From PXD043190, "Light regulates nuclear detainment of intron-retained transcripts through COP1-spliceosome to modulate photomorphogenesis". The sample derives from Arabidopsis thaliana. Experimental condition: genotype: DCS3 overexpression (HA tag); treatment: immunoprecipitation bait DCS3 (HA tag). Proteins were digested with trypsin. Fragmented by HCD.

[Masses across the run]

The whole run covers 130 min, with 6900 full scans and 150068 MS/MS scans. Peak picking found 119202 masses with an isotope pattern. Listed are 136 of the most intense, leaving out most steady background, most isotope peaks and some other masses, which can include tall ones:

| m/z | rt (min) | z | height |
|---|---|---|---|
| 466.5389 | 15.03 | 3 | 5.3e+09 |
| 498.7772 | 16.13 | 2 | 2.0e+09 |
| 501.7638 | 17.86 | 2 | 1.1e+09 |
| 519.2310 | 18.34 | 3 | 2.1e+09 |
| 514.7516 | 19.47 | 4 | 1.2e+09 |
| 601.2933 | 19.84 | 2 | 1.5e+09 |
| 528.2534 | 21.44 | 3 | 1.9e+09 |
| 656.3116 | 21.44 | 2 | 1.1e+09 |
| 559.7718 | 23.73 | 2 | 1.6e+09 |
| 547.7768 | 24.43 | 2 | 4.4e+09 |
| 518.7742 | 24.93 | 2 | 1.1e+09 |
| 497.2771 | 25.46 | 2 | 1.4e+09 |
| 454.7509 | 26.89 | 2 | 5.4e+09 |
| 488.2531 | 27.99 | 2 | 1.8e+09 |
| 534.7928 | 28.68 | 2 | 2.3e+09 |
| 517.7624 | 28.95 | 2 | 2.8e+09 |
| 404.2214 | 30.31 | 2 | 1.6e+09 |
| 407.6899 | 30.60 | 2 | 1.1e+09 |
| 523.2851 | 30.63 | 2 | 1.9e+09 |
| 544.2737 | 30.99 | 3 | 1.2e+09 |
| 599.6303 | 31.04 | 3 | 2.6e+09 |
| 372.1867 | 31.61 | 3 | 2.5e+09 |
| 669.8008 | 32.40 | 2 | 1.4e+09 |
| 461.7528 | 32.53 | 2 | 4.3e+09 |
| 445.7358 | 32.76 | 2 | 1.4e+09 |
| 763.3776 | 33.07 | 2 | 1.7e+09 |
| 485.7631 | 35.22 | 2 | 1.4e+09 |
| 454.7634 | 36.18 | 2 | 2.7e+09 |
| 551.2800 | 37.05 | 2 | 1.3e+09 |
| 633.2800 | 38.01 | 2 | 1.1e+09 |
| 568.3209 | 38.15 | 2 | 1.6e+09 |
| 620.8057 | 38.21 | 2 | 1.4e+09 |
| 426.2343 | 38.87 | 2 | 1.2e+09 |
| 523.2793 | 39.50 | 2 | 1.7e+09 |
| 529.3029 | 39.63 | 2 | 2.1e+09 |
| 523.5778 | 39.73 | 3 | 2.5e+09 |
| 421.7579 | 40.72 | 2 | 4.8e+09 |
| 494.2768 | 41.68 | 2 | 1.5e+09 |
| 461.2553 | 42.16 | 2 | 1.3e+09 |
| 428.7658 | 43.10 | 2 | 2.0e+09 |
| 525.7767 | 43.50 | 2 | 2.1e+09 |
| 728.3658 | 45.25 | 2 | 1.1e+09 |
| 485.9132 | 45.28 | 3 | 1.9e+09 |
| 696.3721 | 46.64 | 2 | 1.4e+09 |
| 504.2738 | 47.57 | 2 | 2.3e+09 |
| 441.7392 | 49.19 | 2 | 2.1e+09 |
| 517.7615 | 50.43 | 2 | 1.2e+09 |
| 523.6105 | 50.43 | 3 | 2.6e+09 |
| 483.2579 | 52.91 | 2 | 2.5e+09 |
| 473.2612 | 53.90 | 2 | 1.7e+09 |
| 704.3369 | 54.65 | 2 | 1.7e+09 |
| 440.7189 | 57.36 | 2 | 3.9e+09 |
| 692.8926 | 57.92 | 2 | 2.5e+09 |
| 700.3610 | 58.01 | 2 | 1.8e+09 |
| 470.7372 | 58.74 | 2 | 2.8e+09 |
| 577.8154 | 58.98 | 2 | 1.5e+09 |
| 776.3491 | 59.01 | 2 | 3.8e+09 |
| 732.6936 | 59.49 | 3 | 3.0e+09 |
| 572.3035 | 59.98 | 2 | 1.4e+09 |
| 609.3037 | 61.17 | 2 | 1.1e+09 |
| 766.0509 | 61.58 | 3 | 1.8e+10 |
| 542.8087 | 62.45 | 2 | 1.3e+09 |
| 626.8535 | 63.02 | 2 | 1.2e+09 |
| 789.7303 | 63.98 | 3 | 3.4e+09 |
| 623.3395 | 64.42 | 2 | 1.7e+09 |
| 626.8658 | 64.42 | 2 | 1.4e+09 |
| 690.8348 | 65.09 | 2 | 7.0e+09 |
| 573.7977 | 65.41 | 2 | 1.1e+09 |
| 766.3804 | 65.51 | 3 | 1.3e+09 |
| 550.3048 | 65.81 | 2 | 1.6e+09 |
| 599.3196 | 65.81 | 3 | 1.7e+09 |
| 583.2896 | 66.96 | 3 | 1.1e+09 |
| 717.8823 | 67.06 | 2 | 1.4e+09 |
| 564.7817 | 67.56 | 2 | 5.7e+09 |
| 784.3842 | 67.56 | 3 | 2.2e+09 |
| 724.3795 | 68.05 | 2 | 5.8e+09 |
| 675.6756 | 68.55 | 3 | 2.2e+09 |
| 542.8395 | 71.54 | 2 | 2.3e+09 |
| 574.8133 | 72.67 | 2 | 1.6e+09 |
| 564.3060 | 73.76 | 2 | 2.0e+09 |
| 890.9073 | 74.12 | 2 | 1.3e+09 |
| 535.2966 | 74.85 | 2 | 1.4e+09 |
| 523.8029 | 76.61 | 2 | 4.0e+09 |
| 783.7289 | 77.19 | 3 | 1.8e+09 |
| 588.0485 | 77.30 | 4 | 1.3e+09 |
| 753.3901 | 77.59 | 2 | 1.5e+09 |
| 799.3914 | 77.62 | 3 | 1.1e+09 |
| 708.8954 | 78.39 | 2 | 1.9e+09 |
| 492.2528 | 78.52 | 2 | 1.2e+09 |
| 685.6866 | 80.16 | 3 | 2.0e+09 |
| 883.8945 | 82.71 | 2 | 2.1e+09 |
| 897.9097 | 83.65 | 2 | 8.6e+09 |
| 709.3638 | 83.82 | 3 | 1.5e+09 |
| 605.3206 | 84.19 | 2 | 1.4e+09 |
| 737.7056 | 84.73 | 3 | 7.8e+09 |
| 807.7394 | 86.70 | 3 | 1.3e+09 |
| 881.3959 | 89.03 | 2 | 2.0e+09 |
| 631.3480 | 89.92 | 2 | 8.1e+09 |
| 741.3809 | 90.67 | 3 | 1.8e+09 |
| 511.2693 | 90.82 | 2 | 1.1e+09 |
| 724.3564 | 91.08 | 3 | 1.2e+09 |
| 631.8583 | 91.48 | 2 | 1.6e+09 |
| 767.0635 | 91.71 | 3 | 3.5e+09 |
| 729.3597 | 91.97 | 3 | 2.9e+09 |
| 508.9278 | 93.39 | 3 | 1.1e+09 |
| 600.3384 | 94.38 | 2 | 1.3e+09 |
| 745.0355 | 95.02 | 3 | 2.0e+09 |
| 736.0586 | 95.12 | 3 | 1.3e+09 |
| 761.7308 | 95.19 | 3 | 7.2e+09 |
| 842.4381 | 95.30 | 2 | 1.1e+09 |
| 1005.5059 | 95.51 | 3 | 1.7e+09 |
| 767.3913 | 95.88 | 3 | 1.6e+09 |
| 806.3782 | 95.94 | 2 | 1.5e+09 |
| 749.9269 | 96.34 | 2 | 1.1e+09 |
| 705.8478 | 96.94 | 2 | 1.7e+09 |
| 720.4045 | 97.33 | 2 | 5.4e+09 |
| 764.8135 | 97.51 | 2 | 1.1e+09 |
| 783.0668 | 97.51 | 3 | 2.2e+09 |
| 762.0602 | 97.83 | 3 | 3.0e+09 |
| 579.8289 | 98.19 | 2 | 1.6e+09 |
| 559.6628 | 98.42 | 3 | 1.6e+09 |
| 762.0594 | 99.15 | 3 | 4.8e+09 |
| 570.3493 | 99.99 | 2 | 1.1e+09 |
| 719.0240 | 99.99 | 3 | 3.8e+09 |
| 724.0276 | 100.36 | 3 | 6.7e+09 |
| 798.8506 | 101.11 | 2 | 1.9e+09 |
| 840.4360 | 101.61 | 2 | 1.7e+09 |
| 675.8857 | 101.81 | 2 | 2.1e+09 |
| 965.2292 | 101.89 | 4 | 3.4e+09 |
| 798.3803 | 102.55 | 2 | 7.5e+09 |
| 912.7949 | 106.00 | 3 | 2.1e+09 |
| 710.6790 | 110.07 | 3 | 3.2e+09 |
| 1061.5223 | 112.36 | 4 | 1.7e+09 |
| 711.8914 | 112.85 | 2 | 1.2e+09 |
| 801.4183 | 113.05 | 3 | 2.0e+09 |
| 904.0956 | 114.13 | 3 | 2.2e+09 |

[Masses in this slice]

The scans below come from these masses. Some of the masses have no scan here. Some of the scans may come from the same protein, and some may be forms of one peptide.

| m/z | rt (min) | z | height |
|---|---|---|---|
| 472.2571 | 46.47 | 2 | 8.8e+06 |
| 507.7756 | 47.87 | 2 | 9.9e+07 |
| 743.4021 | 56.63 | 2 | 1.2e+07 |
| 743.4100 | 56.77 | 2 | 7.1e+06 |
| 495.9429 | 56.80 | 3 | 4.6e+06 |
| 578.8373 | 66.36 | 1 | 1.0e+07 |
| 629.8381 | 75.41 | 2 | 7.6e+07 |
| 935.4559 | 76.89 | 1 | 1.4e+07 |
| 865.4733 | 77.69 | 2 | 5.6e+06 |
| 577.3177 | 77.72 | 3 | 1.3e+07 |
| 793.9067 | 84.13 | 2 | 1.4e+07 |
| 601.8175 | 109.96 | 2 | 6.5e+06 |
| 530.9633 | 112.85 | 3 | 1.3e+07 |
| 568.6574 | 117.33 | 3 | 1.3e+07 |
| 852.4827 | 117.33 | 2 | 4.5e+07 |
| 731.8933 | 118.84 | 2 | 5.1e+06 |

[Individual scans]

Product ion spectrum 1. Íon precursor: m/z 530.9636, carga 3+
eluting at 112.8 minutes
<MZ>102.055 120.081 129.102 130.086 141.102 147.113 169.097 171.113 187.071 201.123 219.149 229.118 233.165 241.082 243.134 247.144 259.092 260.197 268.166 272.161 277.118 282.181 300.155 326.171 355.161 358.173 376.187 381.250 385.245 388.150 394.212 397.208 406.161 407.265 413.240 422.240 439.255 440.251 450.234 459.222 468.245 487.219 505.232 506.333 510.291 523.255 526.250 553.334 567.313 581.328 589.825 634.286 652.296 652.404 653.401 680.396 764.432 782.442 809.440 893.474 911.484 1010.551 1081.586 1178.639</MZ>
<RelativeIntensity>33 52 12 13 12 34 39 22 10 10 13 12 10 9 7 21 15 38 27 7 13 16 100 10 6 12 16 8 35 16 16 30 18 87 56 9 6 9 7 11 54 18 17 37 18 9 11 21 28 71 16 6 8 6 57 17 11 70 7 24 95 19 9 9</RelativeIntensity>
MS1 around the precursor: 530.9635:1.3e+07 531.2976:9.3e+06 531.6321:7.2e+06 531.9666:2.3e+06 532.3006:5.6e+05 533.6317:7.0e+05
Peptide matches: {"IGEIPAVEEFVFLK": 0.99}
Labelled peaks: 102.055 [Imm-E]; 120.081 [Imm-F]; 129.102 [y1-H2O]; 130.086 [y1-NH3]; 141.102 [internal-PA-CO]; 147.113 [y1]; 169.097 [internal-PA]; 171.113 [b2]; 187.071 [internal-GE]; 201.123 [internal-VE-CO]; 219.149 [internal-FV-CO]; 229.118 [internal-VE]; 241.082 [internal-EE-H2O]; 243.134 [internal-EI]; 247.144 [internal-FV]; 259.092 [internal-EE]; 260.197 [y2]; 268.166 [internal-PAV]; 272.161 [a3]; 277.118 [internal-EF]; 282.181 [internal-IPA]; 300.155 [b3]; 358.173 [internal-EFV-H2O]; 376.187 [internal-EFV]; 381.250 [internal-IPAV]; 385.245 [a4]; 388.150 [internal-EEF-H2O]; 394.212 [internal-FVF]; 397.208 [internal-GEIP]; 406.161 [internal-EEF]; 407.265 [y3]; 413.240 [b4]; 505.232 [internal-VEEF]; 506.333 [y4]; 510.291 [b5]; 523.255 [internal-EFVF]; 526.250 [internal-PAVEE]; 553.334 [a6]; 581.328 [b6]; 589.825 [y10^2]; 652.404 [a7]; 653.401 [y5]; 680.396 [b7]; 764.432 [y6-H2O]; 782.442 [y6]; 809.440 [b8]; 893.474 [y7-H2O]; 911.484 [y7]; 1010.551 [y8]; 1081.586 [y9]; 1178.639 [y10]

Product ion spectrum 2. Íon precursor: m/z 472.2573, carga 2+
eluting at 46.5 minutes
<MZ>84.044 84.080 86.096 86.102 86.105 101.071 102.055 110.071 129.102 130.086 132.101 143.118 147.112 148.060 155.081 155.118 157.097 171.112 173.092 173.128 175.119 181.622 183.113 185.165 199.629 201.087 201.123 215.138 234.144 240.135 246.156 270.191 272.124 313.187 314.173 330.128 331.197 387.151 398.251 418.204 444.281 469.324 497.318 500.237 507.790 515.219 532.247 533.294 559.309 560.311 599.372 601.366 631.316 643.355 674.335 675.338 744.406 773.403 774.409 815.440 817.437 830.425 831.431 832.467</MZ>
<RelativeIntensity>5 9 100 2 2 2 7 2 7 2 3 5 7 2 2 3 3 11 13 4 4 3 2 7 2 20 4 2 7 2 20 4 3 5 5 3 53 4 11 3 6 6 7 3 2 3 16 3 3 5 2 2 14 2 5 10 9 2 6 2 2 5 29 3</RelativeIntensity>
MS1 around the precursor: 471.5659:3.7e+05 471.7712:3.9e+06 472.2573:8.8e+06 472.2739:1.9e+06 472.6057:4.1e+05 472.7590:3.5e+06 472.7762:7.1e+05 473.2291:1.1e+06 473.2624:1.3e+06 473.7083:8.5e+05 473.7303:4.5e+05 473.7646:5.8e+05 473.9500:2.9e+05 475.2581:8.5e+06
Peptide matches: {"IGVDDIPSK": 0.99}
Labelled peaks: 84.080 [Imm-K-NH3]; 86.096 [Imm-L/I]; 129.102 [y1-H2O]; 130.086 [y1-NH3]; 143.118 [a2]; 147.112 [y1]; 157.097 [internal-GV]; 171.112 [b2]; 234.144 [y2]; 272.124 [internal-GVD]; 313.187 [y3-H2O]; 314.173 [y3-NH3]; 330.128 [internal-VDD]; 331.197 [y3]; 387.151 [internal-GVDD]; 444.281 [y4]; 500.237 [b5]; 559.309 [y5]; 674.335 [y6]; 773.403 [y7]; 830.425 [y8]

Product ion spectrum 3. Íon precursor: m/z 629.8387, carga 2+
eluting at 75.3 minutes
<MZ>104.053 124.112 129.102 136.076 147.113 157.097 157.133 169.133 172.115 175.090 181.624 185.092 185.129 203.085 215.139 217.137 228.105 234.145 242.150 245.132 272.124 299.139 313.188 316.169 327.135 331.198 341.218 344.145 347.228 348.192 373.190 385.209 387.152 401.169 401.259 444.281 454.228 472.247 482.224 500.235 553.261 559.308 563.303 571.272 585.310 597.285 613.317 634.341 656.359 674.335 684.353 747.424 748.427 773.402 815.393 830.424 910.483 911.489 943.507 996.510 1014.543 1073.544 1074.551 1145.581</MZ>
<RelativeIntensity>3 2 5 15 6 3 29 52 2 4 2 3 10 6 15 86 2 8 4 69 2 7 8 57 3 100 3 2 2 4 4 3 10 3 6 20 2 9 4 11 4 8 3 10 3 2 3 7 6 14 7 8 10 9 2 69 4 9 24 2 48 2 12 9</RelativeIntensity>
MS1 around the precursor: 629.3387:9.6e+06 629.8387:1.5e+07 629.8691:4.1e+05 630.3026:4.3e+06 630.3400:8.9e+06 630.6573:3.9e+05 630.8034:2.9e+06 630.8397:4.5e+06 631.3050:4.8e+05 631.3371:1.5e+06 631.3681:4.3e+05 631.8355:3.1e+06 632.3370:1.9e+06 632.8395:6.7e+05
Compared with scan 2, this peptide measures about 315.16 Da heavier. The peaks in common include scan 2's y1, y2, y3, y4, y5, y6, y7 and y8. Moved by the same mass: scan 2's b5 to 815.393 (b8 here).
Peptide matches: {"IMAIGVDDIPSK": 0.99}
Labelled peaks: 104.053 [Imm-M]; 129.102 [y1-H2O]; 147.113 [y1]; 157.097 [internal-GV]; 157.133 [internal-AI-CO]; 175.090 [internal-MA-CO]; 185.092 [internal-PS]; 185.129 [internal-AI]; 203.085 [internal-MA]; 217.137 [a2]; 234.145 [y2]; 242.150 [internal-AIG]; 245.132 [b2]; 272.124 [internal-GVD]; 313.188 [y3-H2O]; 316.169 [b3]; 331.198 [y3]; 341.218 [internal-AIGV]; 344.145 [internal-DDI]; 373.190 [internal-MAIG]; 385.209 [internal-IGVD]; 387.152 [internal-GVDD]; 444.281 [y4]; 559.308 [y5]; 674.335 [y6]; 773.402 [y7]; 815.393 [b8]; 830.424 [y8]; 943.507 [y9]; 1014.543 [y10]; 1145.581 [y11]

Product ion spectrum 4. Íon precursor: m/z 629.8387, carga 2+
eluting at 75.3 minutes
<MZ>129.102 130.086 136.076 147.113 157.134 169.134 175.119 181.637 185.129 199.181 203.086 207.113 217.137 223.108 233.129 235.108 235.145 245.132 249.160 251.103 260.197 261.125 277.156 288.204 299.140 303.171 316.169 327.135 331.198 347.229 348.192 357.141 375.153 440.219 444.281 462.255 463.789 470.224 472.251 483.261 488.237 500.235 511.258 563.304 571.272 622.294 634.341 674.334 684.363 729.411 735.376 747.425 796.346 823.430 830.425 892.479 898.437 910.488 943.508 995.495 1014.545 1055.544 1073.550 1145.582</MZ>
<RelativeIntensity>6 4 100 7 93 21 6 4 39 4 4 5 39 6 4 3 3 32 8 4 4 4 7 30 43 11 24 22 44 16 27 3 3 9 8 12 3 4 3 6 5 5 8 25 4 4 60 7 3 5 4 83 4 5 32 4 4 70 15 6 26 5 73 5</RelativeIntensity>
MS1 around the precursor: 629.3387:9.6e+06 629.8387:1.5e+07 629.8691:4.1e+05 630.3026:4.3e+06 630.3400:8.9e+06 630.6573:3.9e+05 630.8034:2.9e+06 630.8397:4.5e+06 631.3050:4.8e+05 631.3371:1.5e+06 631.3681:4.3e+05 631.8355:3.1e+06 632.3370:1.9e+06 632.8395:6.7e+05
The same precursor as scan 3 and at about the same time. Shared peaks include scan 3's y1, y3, y4, y6, y8, y9, y10 and y11.
Peptide matches: {"IMAIGVDDIPSK": 0.99}
Labelled peaks: 129.102 [y1-H2O]; 130.086 [y1-NH3]; 147.113 [y1]; 217.137 [a2]; 245.132 [b2]; 316.169 [b3]; 331.198 [y3]; 444.281 [y4]; 674.334 [y6]; 830.425 [y8]; 943.508 [y9]; 1014.545 [y10]; 1145.582 [y11]
Probably co-isolated: AIYYLATDSLK, charge 2, m/z 629.34; its peaks: 185.129 [b2]; 260.197 [y2]; 347.229 [y3]; 348.192 [b3]; 462.255 [y4]; 511.258 [b4]; 563.304 [y5]; 634.341 [y6]; 747.425 [y7]; 910.488 [y8]; 1073.550 [y9]

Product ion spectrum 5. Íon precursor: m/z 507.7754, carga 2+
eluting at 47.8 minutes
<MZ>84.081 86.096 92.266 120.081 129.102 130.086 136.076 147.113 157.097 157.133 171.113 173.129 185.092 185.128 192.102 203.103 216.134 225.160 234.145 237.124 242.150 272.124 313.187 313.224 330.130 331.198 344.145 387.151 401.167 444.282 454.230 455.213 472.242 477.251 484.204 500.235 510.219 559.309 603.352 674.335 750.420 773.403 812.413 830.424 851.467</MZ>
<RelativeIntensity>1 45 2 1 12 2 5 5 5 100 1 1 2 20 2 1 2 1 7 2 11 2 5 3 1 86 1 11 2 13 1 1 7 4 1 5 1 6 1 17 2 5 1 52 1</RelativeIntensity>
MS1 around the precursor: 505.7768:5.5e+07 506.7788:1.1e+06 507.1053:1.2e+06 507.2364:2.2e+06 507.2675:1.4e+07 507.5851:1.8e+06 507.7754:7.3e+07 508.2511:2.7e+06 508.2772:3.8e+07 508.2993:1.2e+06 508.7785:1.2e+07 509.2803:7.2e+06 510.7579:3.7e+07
Relative to scan 2, this peptide measures about 71.04 Da heavier. Recurring here: that scan's y1, y2, y3, y4, y5, y6, y7 and y8. Moved by the same mass: that scan's b2 to 242.150 (b3 here).
Peptide matches: {"AIGVDDIPSK": 0.99}
Labelled peaks: 84.081 [Imm-K-NH3]; 86.096 [Imm-L/I]; 129.102 [y1-H2O]; 130.086 [y1-NH3]; 147.113 [y1]; 157.097 [internal-GV]; 157.133 [a2]; 171.113 [internal-IG]; 185.092 [internal-PS]; 185.128 [b2]; 216.134 [y2-H2O]; 234.145 [y2]; 242.150 [b3]; 272.124 [internal-GVD]; 313.187 [y3-H2O]; 330.130 [internal-VDD]; 331.198 [y3]; 344.145 [internal-DDI]; 387.151 [internal-GVDD]; 444.282 [y4]; 559.309 [y5]; 674.335 [y6]; 773.403 [y7]; 812.413 [y8-H2O]; 830.424 [y8]

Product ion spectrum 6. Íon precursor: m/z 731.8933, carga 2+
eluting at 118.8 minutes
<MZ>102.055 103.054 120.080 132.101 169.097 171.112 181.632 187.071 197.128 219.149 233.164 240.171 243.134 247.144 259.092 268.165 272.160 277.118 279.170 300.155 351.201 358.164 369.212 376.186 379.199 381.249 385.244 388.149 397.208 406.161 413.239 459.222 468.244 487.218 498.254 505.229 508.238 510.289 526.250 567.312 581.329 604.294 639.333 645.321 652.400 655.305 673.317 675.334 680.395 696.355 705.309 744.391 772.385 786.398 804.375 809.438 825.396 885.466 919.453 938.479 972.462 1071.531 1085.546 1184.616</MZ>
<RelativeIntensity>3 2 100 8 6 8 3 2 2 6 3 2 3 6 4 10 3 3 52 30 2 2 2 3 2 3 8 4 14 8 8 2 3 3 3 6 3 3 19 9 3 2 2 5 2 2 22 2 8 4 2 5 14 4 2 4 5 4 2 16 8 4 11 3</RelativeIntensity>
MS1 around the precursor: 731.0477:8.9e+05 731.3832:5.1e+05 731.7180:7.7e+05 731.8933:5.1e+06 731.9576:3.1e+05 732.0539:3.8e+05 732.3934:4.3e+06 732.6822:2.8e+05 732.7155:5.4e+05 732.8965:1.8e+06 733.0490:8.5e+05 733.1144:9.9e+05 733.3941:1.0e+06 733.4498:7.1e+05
Against scan 1, the neutral mass is about 128.10 Da lighter. Recurring here: that scan's b2, b3, b4, b5, b6, b7 and b8. Shifted by that mass: scan 1's y2 to 132.101 (y1 here), y3 to 279.170 (y2 here).
Peptide matches: {"IGEIPAVEEFVFL": 0.99}
Labelled peaks: 102.055 [Imm-E]; 120.080 [Imm-F]; 132.101 [y1]; 169.097 [internal-PA]; 171.112 [b2]; 187.071 [internal-GE]; 219.149 [internal-FV-CO]; 243.134 [internal-EI]; 247.144 [internal-FV]; 259.092 [internal-EE]; 268.165 [internal-PAV]; 272.160 [a3]; 277.118 [internal-EF]; 279.170 [y2]; 300.155 [b3]; 376.186 [internal-EFV]; 381.249 [internal-IPAV]; 385.244 [a4]; 388.149 [internal-EEF-H2O]; 397.208 [internal-GEIP]; 406.161 [internal-EEF]; 413.239 [b4]; 505.229 [internal-VEEF]; 510.289 [b5]; 526.250 [internal-PAVEE]; 581.329 [b6]; 652.400 [a7]; 673.317 [internal-PAVEEF]; 680.395 [b7]; 809.438 [b8]; 938.479 [b9]; 1085.546 [b10]; 1184.616 [b11]

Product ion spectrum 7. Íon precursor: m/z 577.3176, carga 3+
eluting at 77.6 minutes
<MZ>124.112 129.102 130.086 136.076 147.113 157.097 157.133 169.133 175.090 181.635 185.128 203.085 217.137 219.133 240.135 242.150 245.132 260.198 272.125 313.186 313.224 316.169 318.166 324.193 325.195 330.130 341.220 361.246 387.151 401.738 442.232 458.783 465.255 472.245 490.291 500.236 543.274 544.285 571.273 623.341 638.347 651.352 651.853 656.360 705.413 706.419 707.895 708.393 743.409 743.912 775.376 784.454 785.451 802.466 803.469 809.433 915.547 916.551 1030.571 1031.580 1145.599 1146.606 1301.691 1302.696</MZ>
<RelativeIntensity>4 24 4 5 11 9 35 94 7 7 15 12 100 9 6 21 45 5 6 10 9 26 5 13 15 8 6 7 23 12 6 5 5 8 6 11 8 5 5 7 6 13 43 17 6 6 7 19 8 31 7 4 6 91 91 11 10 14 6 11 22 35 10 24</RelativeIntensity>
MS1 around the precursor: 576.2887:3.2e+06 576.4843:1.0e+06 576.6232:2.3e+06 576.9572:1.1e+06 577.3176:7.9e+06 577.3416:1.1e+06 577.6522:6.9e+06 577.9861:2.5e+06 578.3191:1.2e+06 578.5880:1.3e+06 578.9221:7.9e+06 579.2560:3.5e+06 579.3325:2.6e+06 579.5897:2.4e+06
Compared with scan 3, the neutral mass is about 471.27 Da heavier. Recurring here: scan 3's b2, b3 and y1. Moved by the same mass: scan 3's y2 to 705.413 (y6 here), y3 to 802.466 (y7 here), y4 to 915.547 (y8 here), y5 to 1030.571 (y9 here), y6 to 1145.599 (y10 here).
Peptide matches: {"IMAIGVDDIPSKETLK": 0.99}
Labelled peaks: 129.102 [y1-H2O]; 130.086 [y1-NH3]; 147.113 [y1]; 217.137 [a2]; 242.150 [internal-AIG]; 245.132 [b2]; 260.198 [y2]; 272.125 [internal-GVD]; 313.186 [internal-PSK]; 316.169 [b3]; 330.130 [internal-VDD]; 341.220 [internal-AIGV]; 361.246 [y3]; 387.151 [internal-GVDD]; 401.738 [y7^2]; 442.232 [internal-PSKE]; 490.291 [y4]; 543.274 [internal-PSKET]; 651.352 [y12^2]; 656.360 [internal-PSKETL]; 705.413 [y6]; 707.895 [y13^2]; 743.409 [y14^2]; 784.454 [y7-H2O]; 785.451 [y7-NH3]; 802.466 [y7]; 803.469 [y7 13C]; 915.547 [y8]; 1030.571 [y9]; 1145.599 [y10]; 1301.691 [y12]

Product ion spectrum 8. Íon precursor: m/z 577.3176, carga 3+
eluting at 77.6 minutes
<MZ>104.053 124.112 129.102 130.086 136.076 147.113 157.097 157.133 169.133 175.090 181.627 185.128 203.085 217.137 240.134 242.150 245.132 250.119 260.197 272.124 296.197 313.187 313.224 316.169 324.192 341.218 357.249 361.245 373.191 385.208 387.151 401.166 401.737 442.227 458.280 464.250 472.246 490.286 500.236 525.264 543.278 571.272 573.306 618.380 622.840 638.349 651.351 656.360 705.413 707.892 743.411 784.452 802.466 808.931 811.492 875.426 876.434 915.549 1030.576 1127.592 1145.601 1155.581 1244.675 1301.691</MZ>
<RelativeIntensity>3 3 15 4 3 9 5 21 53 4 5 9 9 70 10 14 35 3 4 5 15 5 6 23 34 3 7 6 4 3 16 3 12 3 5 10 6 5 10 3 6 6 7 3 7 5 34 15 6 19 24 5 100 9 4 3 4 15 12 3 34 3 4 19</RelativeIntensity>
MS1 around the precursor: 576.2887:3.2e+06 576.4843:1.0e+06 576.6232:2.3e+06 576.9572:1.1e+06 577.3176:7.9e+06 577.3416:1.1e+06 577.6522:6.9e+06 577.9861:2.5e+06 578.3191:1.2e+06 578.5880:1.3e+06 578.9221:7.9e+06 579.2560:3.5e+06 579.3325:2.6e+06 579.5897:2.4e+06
Same precursor as scan 7 and at about the same time. Shared peaks include that scan's y7^2, y8, y9, y10, y12, y12^2, y13^2 and y14^2.
Peptide matches: {"IMAIGVDDIPSKETLK": 0.99}
Labelled peaks: 104.053 [Imm-M]; 129.102 [y1-H2O]; 130.086 [y1-NH3]; 147.113 [y1]; 157.097 [internal-GV]; 157.133 [internal-AI-CO]; 175.090 [internal-MA-CO]; 185.128 [internal-AI]; 203.085 [internal-MA]; 217.137 [a2]; 242.150 [internal-AIG]; 245.132 [b2]; 260.197 [y2]; 272.124 [internal-GVD]; 313.187 [internal-PSK]; 316.169 [b3]; 341.218 [internal-AIGV]; 361.245 [y3]; 373.191 [internal-MAIG]; 385.208 [internal-IGVD]; 387.151 [internal-GVDD]; 401.737 [y7^2]; 442.227 [internal-PSKE]; 458.280 [y8^2]; 490.286 [y4]; 543.278 [internal-PSKET]; 573.306 [y10^2]; 618.380 [y5]; 622.840 [y11^2]; 651.351 [y12^2]; 656.360 [internal-PSKETL]; 705.413 [y6]; 707.892 [y13^2]; 743.411 [y14^2]; 784.452 [y7-H2O]; 802.466 [y7]; 808.931 [y15^2]; 915.549 [y8]; 1030.576 [y9]; 1127.592 [y10-H2O]; 1145.601 [y10]; 1244.675 [y11]; 1301.691 [y12]

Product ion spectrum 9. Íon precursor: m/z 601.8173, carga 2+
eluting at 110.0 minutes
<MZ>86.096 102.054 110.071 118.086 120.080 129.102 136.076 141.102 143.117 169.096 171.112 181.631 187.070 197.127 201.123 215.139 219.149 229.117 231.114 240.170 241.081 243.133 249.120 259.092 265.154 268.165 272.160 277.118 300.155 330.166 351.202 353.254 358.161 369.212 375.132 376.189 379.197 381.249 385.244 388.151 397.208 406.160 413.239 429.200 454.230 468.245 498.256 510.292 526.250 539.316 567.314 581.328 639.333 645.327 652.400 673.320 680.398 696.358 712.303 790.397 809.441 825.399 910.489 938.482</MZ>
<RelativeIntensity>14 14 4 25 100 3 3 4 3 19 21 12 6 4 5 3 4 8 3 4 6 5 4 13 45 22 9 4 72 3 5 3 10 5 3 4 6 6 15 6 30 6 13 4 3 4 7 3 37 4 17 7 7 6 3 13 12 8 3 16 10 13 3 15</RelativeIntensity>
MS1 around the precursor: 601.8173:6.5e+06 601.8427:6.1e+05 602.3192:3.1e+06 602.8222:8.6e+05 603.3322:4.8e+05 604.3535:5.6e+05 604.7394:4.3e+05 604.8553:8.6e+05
Relative to scan 6, the neutral mass is about 260.15 Da lighter. Shared peaks include scan 6's b2, b3, b4, b5, b6, b7, b8 and b9.
Peptide matches: {"IGEIPAVEEFV": 0.99}
Labelled peaks: 86.096 [Imm-L/I]; 102.054 [Imm-E]; 118.086 [y1]; 120.080 [Imm-F]; 141.102 [internal-PA-CO]; 143.117 [a2]; 169.096 [internal-PA]; 171.112 [b2]; 187.070 [internal-GE]; 201.123 [internal-VE-CO]; 215.139 [internal-EI-CO]; 229.117 [internal-VE]; 241.081 [internal-EE-H2O]; 243.133 [internal-EI]; 259.092 [internal-EE]; 265.154 [y2]; 268.165 [internal-PAV]; 272.160 [a3]; 277.118 [internal-EF]; 300.155 [b3]; 358.161 [internal-VEE]; 376.189 [y3-H2O]; 381.249 [internal-IPAV]; 385.244 [a4]; 388.151 [internal-EEF-H2O]; 397.208 [internal-GEIP]; 406.160 [internal-EEF]; 413.239 [b4]; 429.200 [internal-AVEE]; 510.292 [b5]; 526.250 [internal-PAVEE]; 581.328 [b6]; 652.400 [a7]; 673.320 [internal-PAVEEF]; 680.398 [b7]; 790.397 [y7]; 809.441 [b8]; 910.489 [a9]; 938.482 [b9]

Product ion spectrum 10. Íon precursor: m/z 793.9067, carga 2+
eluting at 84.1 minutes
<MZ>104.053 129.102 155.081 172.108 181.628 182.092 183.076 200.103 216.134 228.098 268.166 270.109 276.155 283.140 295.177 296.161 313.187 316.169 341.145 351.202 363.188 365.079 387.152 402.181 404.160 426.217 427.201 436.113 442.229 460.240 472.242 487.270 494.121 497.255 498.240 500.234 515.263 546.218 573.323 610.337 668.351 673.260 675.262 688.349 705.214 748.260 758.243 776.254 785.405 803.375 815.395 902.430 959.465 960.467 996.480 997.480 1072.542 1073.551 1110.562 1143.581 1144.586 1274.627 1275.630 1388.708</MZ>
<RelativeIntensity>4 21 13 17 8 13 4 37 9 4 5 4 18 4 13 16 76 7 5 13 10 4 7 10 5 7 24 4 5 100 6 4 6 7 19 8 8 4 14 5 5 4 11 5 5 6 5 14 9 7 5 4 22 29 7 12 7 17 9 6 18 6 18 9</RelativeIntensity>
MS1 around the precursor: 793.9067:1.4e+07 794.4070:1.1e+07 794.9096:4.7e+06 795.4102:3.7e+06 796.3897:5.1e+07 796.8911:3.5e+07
Peptide matches: {"QAIMAIGVDDIPSKE": 0.99}
Labelled peaks: 104.053 [Imm-M]; 172.108 [a2]; 182.092 [b2-H2O]; 183.076 [b2-NH3]; 200.103 [b2]; 216.134 [internal-SK]; 276.155 [y2]; 295.177 [b3-H2O]; 296.161 [b3-NH3]; 313.187 [b3]; 316.169 [internal-AIM]; 363.188 [y3]; 387.152 [internal-GVDD]; 426.217 [b4-H2O]; 427.201 [b4-NH3]; 442.229 [y4-H2O]; 460.240 [y4]; 487.270 [a5]; 497.255 [b5-H2O]; 498.240 [b5-NH3]; 515.263 [b5]; 573.323 [y5]; 610.337 [b6-H2O]; 688.349 [y6]; 803.375 [y7]; 959.465 [y9]; 996.480 [b10-H2O]; 1072.542 [y10]; 1143.581 [y11]; 1274.627 [y12]

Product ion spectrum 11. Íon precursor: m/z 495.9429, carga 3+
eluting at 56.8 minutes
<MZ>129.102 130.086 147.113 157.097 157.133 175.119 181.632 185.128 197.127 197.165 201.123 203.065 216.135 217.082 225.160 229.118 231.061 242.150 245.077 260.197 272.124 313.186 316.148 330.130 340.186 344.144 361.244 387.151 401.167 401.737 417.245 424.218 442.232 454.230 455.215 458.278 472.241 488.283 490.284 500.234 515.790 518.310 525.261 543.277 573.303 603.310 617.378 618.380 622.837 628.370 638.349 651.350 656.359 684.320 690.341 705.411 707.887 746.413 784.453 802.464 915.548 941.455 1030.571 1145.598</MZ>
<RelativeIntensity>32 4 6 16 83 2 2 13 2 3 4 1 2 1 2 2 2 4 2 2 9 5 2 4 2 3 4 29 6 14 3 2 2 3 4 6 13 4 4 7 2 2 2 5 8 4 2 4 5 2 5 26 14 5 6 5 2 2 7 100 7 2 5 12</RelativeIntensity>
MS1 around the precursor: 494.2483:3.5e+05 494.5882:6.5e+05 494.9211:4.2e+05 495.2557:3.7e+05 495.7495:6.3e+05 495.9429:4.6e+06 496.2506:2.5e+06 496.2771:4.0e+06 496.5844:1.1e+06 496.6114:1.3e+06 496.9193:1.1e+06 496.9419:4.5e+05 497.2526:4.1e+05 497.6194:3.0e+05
Relative to scan 7, the neutral mass is about 244.12 Da lighter. The peaks in common include scan 7's y6, y7, y7^2, y8, y9, y10, y12^2 and y13^2.
Peptide matches: {"AIGVDDIPSKETLK": 0.99}
Labelled peaks: 129.102 [y1-H2O]; 130.086 [y1-NH3]; 147.113 [y1]; 157.097 [internal-GV]; 157.133 [a2]; 185.128 [b2]; 201.123 [internal-DI-CO]; 203.065 [internal-DD-CO]; 216.135 [internal-SK]; 229.118 [internal-DI]; 231.061 [internal-DD]; 242.150 [b3]; 260.197 [y2]; 272.124 [internal-GVD]; 313.186 [internal-PSK]; 330.130 [internal-VDD]; 344.144 [internal-DDI]; 361.244 [y3]; 387.151 [internal-GVDD]; 401.737 [y7^2]; 458.278 [y8^2]; 490.284 [y4]; 515.790 [y9^2]; 543.277 [internal-PSKET]; 573.303 [y10^2]; 618.380 [y5]; 622.837 [y11^2]; 651.350 [y12^2]; 656.359 [internal-PSKETL]; 705.411 [y6]; 707.887 [y13^2]; 784.453 [y7-H2O]; 802.464 [y7]; 915.548 [y8]; 1030.571 [y9]; 1145.598 [y10]

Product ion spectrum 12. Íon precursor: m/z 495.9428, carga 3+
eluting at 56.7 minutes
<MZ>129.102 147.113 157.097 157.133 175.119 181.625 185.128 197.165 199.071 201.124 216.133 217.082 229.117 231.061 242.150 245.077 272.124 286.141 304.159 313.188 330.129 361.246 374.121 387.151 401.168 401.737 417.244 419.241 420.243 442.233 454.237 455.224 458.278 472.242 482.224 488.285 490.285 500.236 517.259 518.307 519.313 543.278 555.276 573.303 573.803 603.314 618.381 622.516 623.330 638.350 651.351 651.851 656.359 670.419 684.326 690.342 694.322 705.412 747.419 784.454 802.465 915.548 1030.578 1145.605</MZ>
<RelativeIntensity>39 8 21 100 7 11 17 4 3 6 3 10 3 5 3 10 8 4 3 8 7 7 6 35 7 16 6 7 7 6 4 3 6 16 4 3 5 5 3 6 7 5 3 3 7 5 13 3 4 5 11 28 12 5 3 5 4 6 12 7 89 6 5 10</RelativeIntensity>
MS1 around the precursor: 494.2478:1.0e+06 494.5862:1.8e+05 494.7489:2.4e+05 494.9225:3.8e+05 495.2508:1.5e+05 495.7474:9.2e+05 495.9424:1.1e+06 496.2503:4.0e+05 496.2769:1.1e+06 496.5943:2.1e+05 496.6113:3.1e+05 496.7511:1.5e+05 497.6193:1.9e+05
The same precursor as scan 11 and at about the same time. Shared peaks include scan 11's y7, y7^2, y8, y8^2, y9, y10, y10^2 and y12^2.
Peptide matches: {"AIGVDDIPSKETLK": 0.99}
Labelled peaks: 129.102 [y1-H2O]; 147.113 [y1]; 157.097 [internal-GV]; 157.133 [a2]; 185.128 [b2]; 201.124 [internal-DI-CO]; 216.133 [internal-SK]; 229.117 [internal-DI]; 231.061 [internal-DD]; 242.150 [b3]; 272.124 [internal-GVD]; 313.188 [internal-PSK]; 330.129 [internal-VDD]; 361.246 [y3]; 387.151 [internal-GVDD]; 401.737 [y7^2]; 458.278 [y8^2]; 490.285 [y4]; 543.278 [internal-PSKET]; 573.303 [y10^2]; 618.381 [y5]; 651.351 [y12^2]; 656.359 [internal-PSKETL]; 705.412 [y6]; 784.454 [y7-H2O]; 802.465 [y7]; 915.548 [y8]; 1030.578 [y9]; 1145.605 [y10]

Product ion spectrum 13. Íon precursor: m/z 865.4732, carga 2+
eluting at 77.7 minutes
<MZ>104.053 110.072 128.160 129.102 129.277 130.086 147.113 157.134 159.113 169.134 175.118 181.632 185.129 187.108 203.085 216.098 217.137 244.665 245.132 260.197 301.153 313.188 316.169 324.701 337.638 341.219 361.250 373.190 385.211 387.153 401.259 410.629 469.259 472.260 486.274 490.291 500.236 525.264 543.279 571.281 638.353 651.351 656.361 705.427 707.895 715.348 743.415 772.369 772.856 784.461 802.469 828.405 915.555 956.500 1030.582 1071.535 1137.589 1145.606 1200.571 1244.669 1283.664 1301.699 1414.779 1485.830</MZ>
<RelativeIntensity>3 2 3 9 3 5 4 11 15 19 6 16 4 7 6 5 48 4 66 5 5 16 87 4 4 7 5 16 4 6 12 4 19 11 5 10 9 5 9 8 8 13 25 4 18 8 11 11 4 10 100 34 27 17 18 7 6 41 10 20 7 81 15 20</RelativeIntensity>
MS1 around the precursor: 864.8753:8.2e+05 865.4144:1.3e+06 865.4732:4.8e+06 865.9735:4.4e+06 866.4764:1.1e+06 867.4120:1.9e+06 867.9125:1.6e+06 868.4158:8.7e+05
Same neutral mass as scan 7, in a different charge state and at about the same time. Recurring here: that scan's y7, y8, y9, y10, y12, y12^2, y13^2 and y14^2.
Peptide matches: {"IMAIGVDDIPSKETLK": 0.99}
Labelled peaks: 104.053 [Imm-M]; 129.102 [y1-H2O]; 130.086 [y1-NH3]; 147.113 [y1]; 157.134 [internal-AI-CO]; 185.129 [internal-AI]; 203.085 [internal-MA]; 217.137 [a2]; 245.132 [b2]; 260.197 [y2]; 313.188 [internal-PSK]; 316.169 [b3]; 341.219 [internal-AIGV]; 361.250 [y3]; 373.190 [internal-MAIG]; 385.211 [internal-IGVD]; 387.153 [internal-GVDD]; 486.274 [b5]; 490.291 [y4]; 543.279 [internal-PSKET]; 651.351 [y12^2]; 656.361 [internal-PSKETL]; 707.895 [y13^2]; 743.415 [y14^2]; 784.461 [y7-H2O]; 802.469 [y7]; 915.555 [y8]; 1030.582 [y9]; 1145.606 [y10]; 1244.669 [y11]; 1301.699 [y12]; 1414.779 [y13]; 1485.830 [y14]

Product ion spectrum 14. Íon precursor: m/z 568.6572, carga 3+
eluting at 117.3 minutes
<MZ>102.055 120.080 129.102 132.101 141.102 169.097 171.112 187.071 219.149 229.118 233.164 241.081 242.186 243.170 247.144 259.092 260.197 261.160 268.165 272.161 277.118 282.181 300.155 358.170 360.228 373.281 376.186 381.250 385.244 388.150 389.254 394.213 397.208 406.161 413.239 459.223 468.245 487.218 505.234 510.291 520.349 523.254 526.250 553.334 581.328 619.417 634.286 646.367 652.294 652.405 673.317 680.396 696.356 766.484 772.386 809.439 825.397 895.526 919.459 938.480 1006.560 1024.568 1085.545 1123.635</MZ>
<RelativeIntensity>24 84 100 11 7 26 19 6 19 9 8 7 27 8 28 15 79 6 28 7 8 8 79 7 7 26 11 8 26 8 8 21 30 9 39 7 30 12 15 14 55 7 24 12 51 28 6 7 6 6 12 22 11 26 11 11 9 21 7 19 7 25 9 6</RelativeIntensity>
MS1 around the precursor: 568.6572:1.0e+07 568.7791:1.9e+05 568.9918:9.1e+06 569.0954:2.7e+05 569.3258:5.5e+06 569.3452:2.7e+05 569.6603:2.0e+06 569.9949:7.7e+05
Compared with scan 1, this peptide measures about 113.08 Da heavier. Shared peaks include scan 1's b2, b3, b4, b5, b6, b7 and b8. Moved by the same mass: that scan's y1 to 260.197 (y2 here), y2 to 373.281 (y3 here), y3 to 520.349 (y4 here), y4 to 619.417 (y5 here), y5 to 766.484 (y6 here).
Peptide matches: {"IGEIPAVEEFVFLKL": 0.99}
Labelled peaks: 102.055 [Imm-E]; 120.080 [Imm-F]; 132.101 [y1]; 141.102 [internal-PA-CO]; 169.097 [internal-PA]; 171.112 [b2]; 187.071 [internal-GE]; 219.149 [internal-FV-CO]; 229.118 [internal-VE]; 233.164 [internal-FL-CO]; 241.081 [internal-EE-H2O]; 242.186 [y2-H2O]; 243.170 [y2-NH3]; 247.144 [internal-FV]; 259.092 [internal-EE]; 260.197 [y2]; 261.160 [internal-FL]; 268.165 [internal-PAV]; 272.161 [a3]; 277.118 [internal-EF]; 282.181 [internal-IPA]; 300.155 [b3]; 360.228 [internal-VFL]; 373.281 [y3]; 376.186 [internal-EFV]; 381.250 [internal-IPAV]; 385.244 [a4]; 388.150 [internal-EEF-H2O]; 389.254 [internal-FLK]; 394.213 [internal-FVF]; 397.208 [internal-GEIP]; 406.161 [internal-EEF]; 413.239 [b4]; 510.291 [b5]; 520.349 [y4]; 523.254 [internal-EFVF]; 526.250 [internal-PAVEE]; 553.334 [a6]; 581.328 [b6]; 619.417 [y5]; 646.367 [y11^2]; 652.405 [a7]; 673.317 [internal-PAVEEF]; 680.396 [b7]; 766.484 [y6]; 809.439 [b8]; 895.526 [y7]; 938.480 [b9]; 1006.560 [y8-H2O]; 1024.568 [y8]; 1085.545 [b10]; 1123.635 [y9]

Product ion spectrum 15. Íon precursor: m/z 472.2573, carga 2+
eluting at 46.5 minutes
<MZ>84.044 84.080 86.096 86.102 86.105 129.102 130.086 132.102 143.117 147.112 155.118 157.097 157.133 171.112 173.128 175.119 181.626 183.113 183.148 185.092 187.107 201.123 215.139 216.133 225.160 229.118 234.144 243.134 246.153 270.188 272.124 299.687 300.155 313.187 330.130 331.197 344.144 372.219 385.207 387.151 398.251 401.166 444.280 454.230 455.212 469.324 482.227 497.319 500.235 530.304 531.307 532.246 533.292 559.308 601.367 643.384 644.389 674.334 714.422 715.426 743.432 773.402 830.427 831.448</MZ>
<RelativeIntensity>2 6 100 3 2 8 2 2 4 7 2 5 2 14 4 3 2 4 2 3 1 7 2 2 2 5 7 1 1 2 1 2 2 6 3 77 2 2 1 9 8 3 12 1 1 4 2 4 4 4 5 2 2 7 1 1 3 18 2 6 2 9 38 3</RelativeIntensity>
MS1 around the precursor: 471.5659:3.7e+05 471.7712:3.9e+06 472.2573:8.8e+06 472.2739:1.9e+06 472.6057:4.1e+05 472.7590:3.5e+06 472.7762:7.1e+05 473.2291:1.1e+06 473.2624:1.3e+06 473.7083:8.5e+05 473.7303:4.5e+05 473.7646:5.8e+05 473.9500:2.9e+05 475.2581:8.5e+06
The same precursor as scan 2 and at about the same time. Recurring here: that scan's y1, y2, y3, y4, y5, y6, y7 and y8.
Peptide matches: {"IGVDDIPSK": 0.99}
Labelled peaks: 84.080 [Imm-K-NH3]; 86.096 [Imm-L/I]; 129.102 [y1-H2O]; 130.086 [y1-NH3]; 143.117 [a2]; 147.112 [y1]; 157.097 [internal-GV]; 171.112 [b2]; 185.092 [internal-PS]; 201.123 [internal-DI-CO]; 216.133 [y2-H2O]; 229.118 [internal-DI]; 234.144 [y2]; 272.124 [internal-GVD]; 313.187 [y3-H2O]; 330.130 [internal-VDD]; 331.197 [y3]; 344.144 [internal-DDI]; 385.207 [b4]; 387.151 [internal-GVDD]; 444.280 [y4]; 482.227 [b5-H2O]; 500.235 [b5]; 559.308 [y5]; 674.334 [y6]; 773.402 [y7]; 830.427 [y8]

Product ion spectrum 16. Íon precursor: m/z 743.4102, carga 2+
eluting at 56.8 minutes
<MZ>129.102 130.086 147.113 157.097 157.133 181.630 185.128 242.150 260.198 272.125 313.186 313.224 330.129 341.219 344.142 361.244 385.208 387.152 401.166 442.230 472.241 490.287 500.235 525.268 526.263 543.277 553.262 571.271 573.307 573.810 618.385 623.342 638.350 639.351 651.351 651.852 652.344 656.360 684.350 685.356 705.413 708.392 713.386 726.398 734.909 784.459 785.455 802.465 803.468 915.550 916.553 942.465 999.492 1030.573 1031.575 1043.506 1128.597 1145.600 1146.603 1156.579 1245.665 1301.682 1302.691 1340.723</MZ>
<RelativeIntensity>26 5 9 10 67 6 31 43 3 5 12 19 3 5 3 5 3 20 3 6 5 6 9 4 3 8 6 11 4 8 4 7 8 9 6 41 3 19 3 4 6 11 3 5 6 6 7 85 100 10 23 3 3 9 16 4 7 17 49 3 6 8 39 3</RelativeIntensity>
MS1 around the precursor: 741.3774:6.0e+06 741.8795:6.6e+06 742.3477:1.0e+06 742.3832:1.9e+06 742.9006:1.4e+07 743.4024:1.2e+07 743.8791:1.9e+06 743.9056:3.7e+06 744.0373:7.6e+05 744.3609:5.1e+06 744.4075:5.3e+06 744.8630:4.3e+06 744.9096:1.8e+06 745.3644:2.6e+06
Same neutral mass as scan 12, in a different charge state and at about the same time. Recurring here: scan 12's y5, y6, y7, y8, y9, y10, y10^2 and y12^2.
Peptide matches: {"AIGVDDIPSKETLK": 0.99}
Labelled peaks: 129.102 [y1-H2O]; 130.086 [y1-NH3]; 147.113 [y1]; 157.097 [internal-GV]; 157.133 [a2]; 185.128 [b2]; 242.150 [b3]; 260.198 [y2]; 272.125 [internal-GVD]; 313.186 [internal-PSK]; 313.224 [a4]; 330.129 [internal-VDD]; 341.219 [b4]; 344.142 [internal-DDI]; 361.244 [y3]; 385.208 [internal-IGVD]; 387.152 [internal-GVDD]; 442.230 [internal-PSKE]; 490.287 [y4]; 543.277 [a6]; 553.262 [b6-H2O]; 571.271 [b6]; 573.307 [y10^2]; 618.385 [y5]; 651.351 [y12^2]; 656.360 [a7]; 684.350 [b7]; 705.413 [y6]; 784.459 [y7-H2O]; 802.465 [y7]; 915.550 [y8]; 1030.573 [y9]; 1145.600 [y10]; 1301.682 [y12]

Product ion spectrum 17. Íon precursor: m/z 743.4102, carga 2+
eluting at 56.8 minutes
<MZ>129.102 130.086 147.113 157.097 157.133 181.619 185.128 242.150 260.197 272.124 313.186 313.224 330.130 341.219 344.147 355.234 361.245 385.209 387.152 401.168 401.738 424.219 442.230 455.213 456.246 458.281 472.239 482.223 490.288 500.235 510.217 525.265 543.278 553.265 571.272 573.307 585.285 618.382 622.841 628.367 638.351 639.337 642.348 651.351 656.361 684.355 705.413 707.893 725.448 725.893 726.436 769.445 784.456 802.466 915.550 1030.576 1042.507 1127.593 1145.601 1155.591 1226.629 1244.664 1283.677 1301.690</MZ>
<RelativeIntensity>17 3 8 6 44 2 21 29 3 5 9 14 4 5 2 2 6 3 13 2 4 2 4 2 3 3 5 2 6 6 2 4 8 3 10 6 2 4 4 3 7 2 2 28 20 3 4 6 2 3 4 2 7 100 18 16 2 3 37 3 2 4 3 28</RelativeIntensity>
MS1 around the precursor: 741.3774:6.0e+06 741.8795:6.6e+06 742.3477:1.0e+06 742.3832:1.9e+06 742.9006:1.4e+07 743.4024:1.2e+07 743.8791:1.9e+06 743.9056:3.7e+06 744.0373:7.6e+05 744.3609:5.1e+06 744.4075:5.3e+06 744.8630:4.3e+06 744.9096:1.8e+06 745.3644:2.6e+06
The same precursor as scan 16 and at about the same time. The peaks in common include that scan's y6, y7, y8, y9, y10, y10^2, y12 and y12^2.
Peptide matches: {"AIGVDDIPSKETLK": 0.99}
Labelled peaks: 129.102 [y1-H2O]; 130.086 [y1-NH3]; 147.113 [y1]; 157.097 [internal-GV]; 157.133 [a2]; 185.128 [b2]; 242.150 [b3]; 260.197 [y2]; 272.124 [internal-GVD]; 313.186 [internal-PSK]; 313.224 [a4]; 330.130 [internal-VDD]; 341.219 [b4]; 344.147 [internal-DDI]; 361.245 [y3]; 385.209 [internal-IGVD]; 387.152 [internal-GVDD]; 401.738 [y7^2]; 442.230 [internal-PSKE]; 456.246 [b5]; 458.281 [y8^2]; 490.288 [y4]; 543.278 [a6]; 553.265 [b6-H2O]; 571.272 [b6]; 573.307 [y10^2]; 618.382 [y5]; 622.841 [y11^2]; 642.348 [y12-H2O^2]; 651.351 [y12^2]; 656.361 [a7]; 684.355 [b7]; 705.413 [y6]; 707.893 [y13^2]; 784.456 [y7-H2O]; 802.466 [y7]; 915.550 [y8]; 1030.576 [y9]; 1127.593 [y10-H2O]; 1145.601 [y10]; 1226.629 [b12]; 1244.664 [y11]; 1283.677 [y12-H2O]; 1301.690 [y12]

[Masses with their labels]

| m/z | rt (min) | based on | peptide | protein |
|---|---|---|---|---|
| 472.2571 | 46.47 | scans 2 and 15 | IGVDDIPSK | PGDH1 |
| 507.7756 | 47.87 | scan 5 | AIGVDDIPSK | PGDH1 |
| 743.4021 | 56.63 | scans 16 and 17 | AIGVDDIPSKETLK | PGDH1 |
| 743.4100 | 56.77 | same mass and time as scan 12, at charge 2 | AIGVDDIPSKETLK | PGDH1 |
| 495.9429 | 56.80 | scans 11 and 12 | AIGVDDIPSKETLK | PGDH1 |
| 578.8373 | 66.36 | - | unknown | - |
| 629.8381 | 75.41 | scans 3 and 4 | IMAIGVDDIPSK | PGDH1 |
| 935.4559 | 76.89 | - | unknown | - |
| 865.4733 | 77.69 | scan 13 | IMAIGVDDIPSKETLK | PGDH1 |
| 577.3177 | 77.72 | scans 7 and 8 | IMAIGVDDIPSKETLK | PGDH1 |
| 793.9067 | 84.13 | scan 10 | QAIMAIGVDDIPSKE | PGDH1 |
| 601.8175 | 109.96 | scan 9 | IGEIPAVEEFV | PGDH1 |
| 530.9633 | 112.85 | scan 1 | IGEIPAVEEFVFLK | PGDH1 |
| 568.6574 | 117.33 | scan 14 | IGEIPAVEEFVFLKL | PGDH1 |
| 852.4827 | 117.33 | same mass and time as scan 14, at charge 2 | IGEIPAVEEFVFLKL | PGDH1 |
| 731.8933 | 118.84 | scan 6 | IGEIPAVEEFVFL | PGDH1 |

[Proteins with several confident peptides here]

- Scans 1, 2, 3, 4, 5, 6, 7, 8, 9, 10, 11, 12, 13, 14, 15, 16 and 17: 10 peptides of D-3-phosphoglycerate dehydrogenase 1, chloroplastic (PGDH1, O49485). These scans cover residues 570-587 and 589-603 of its 603 residues.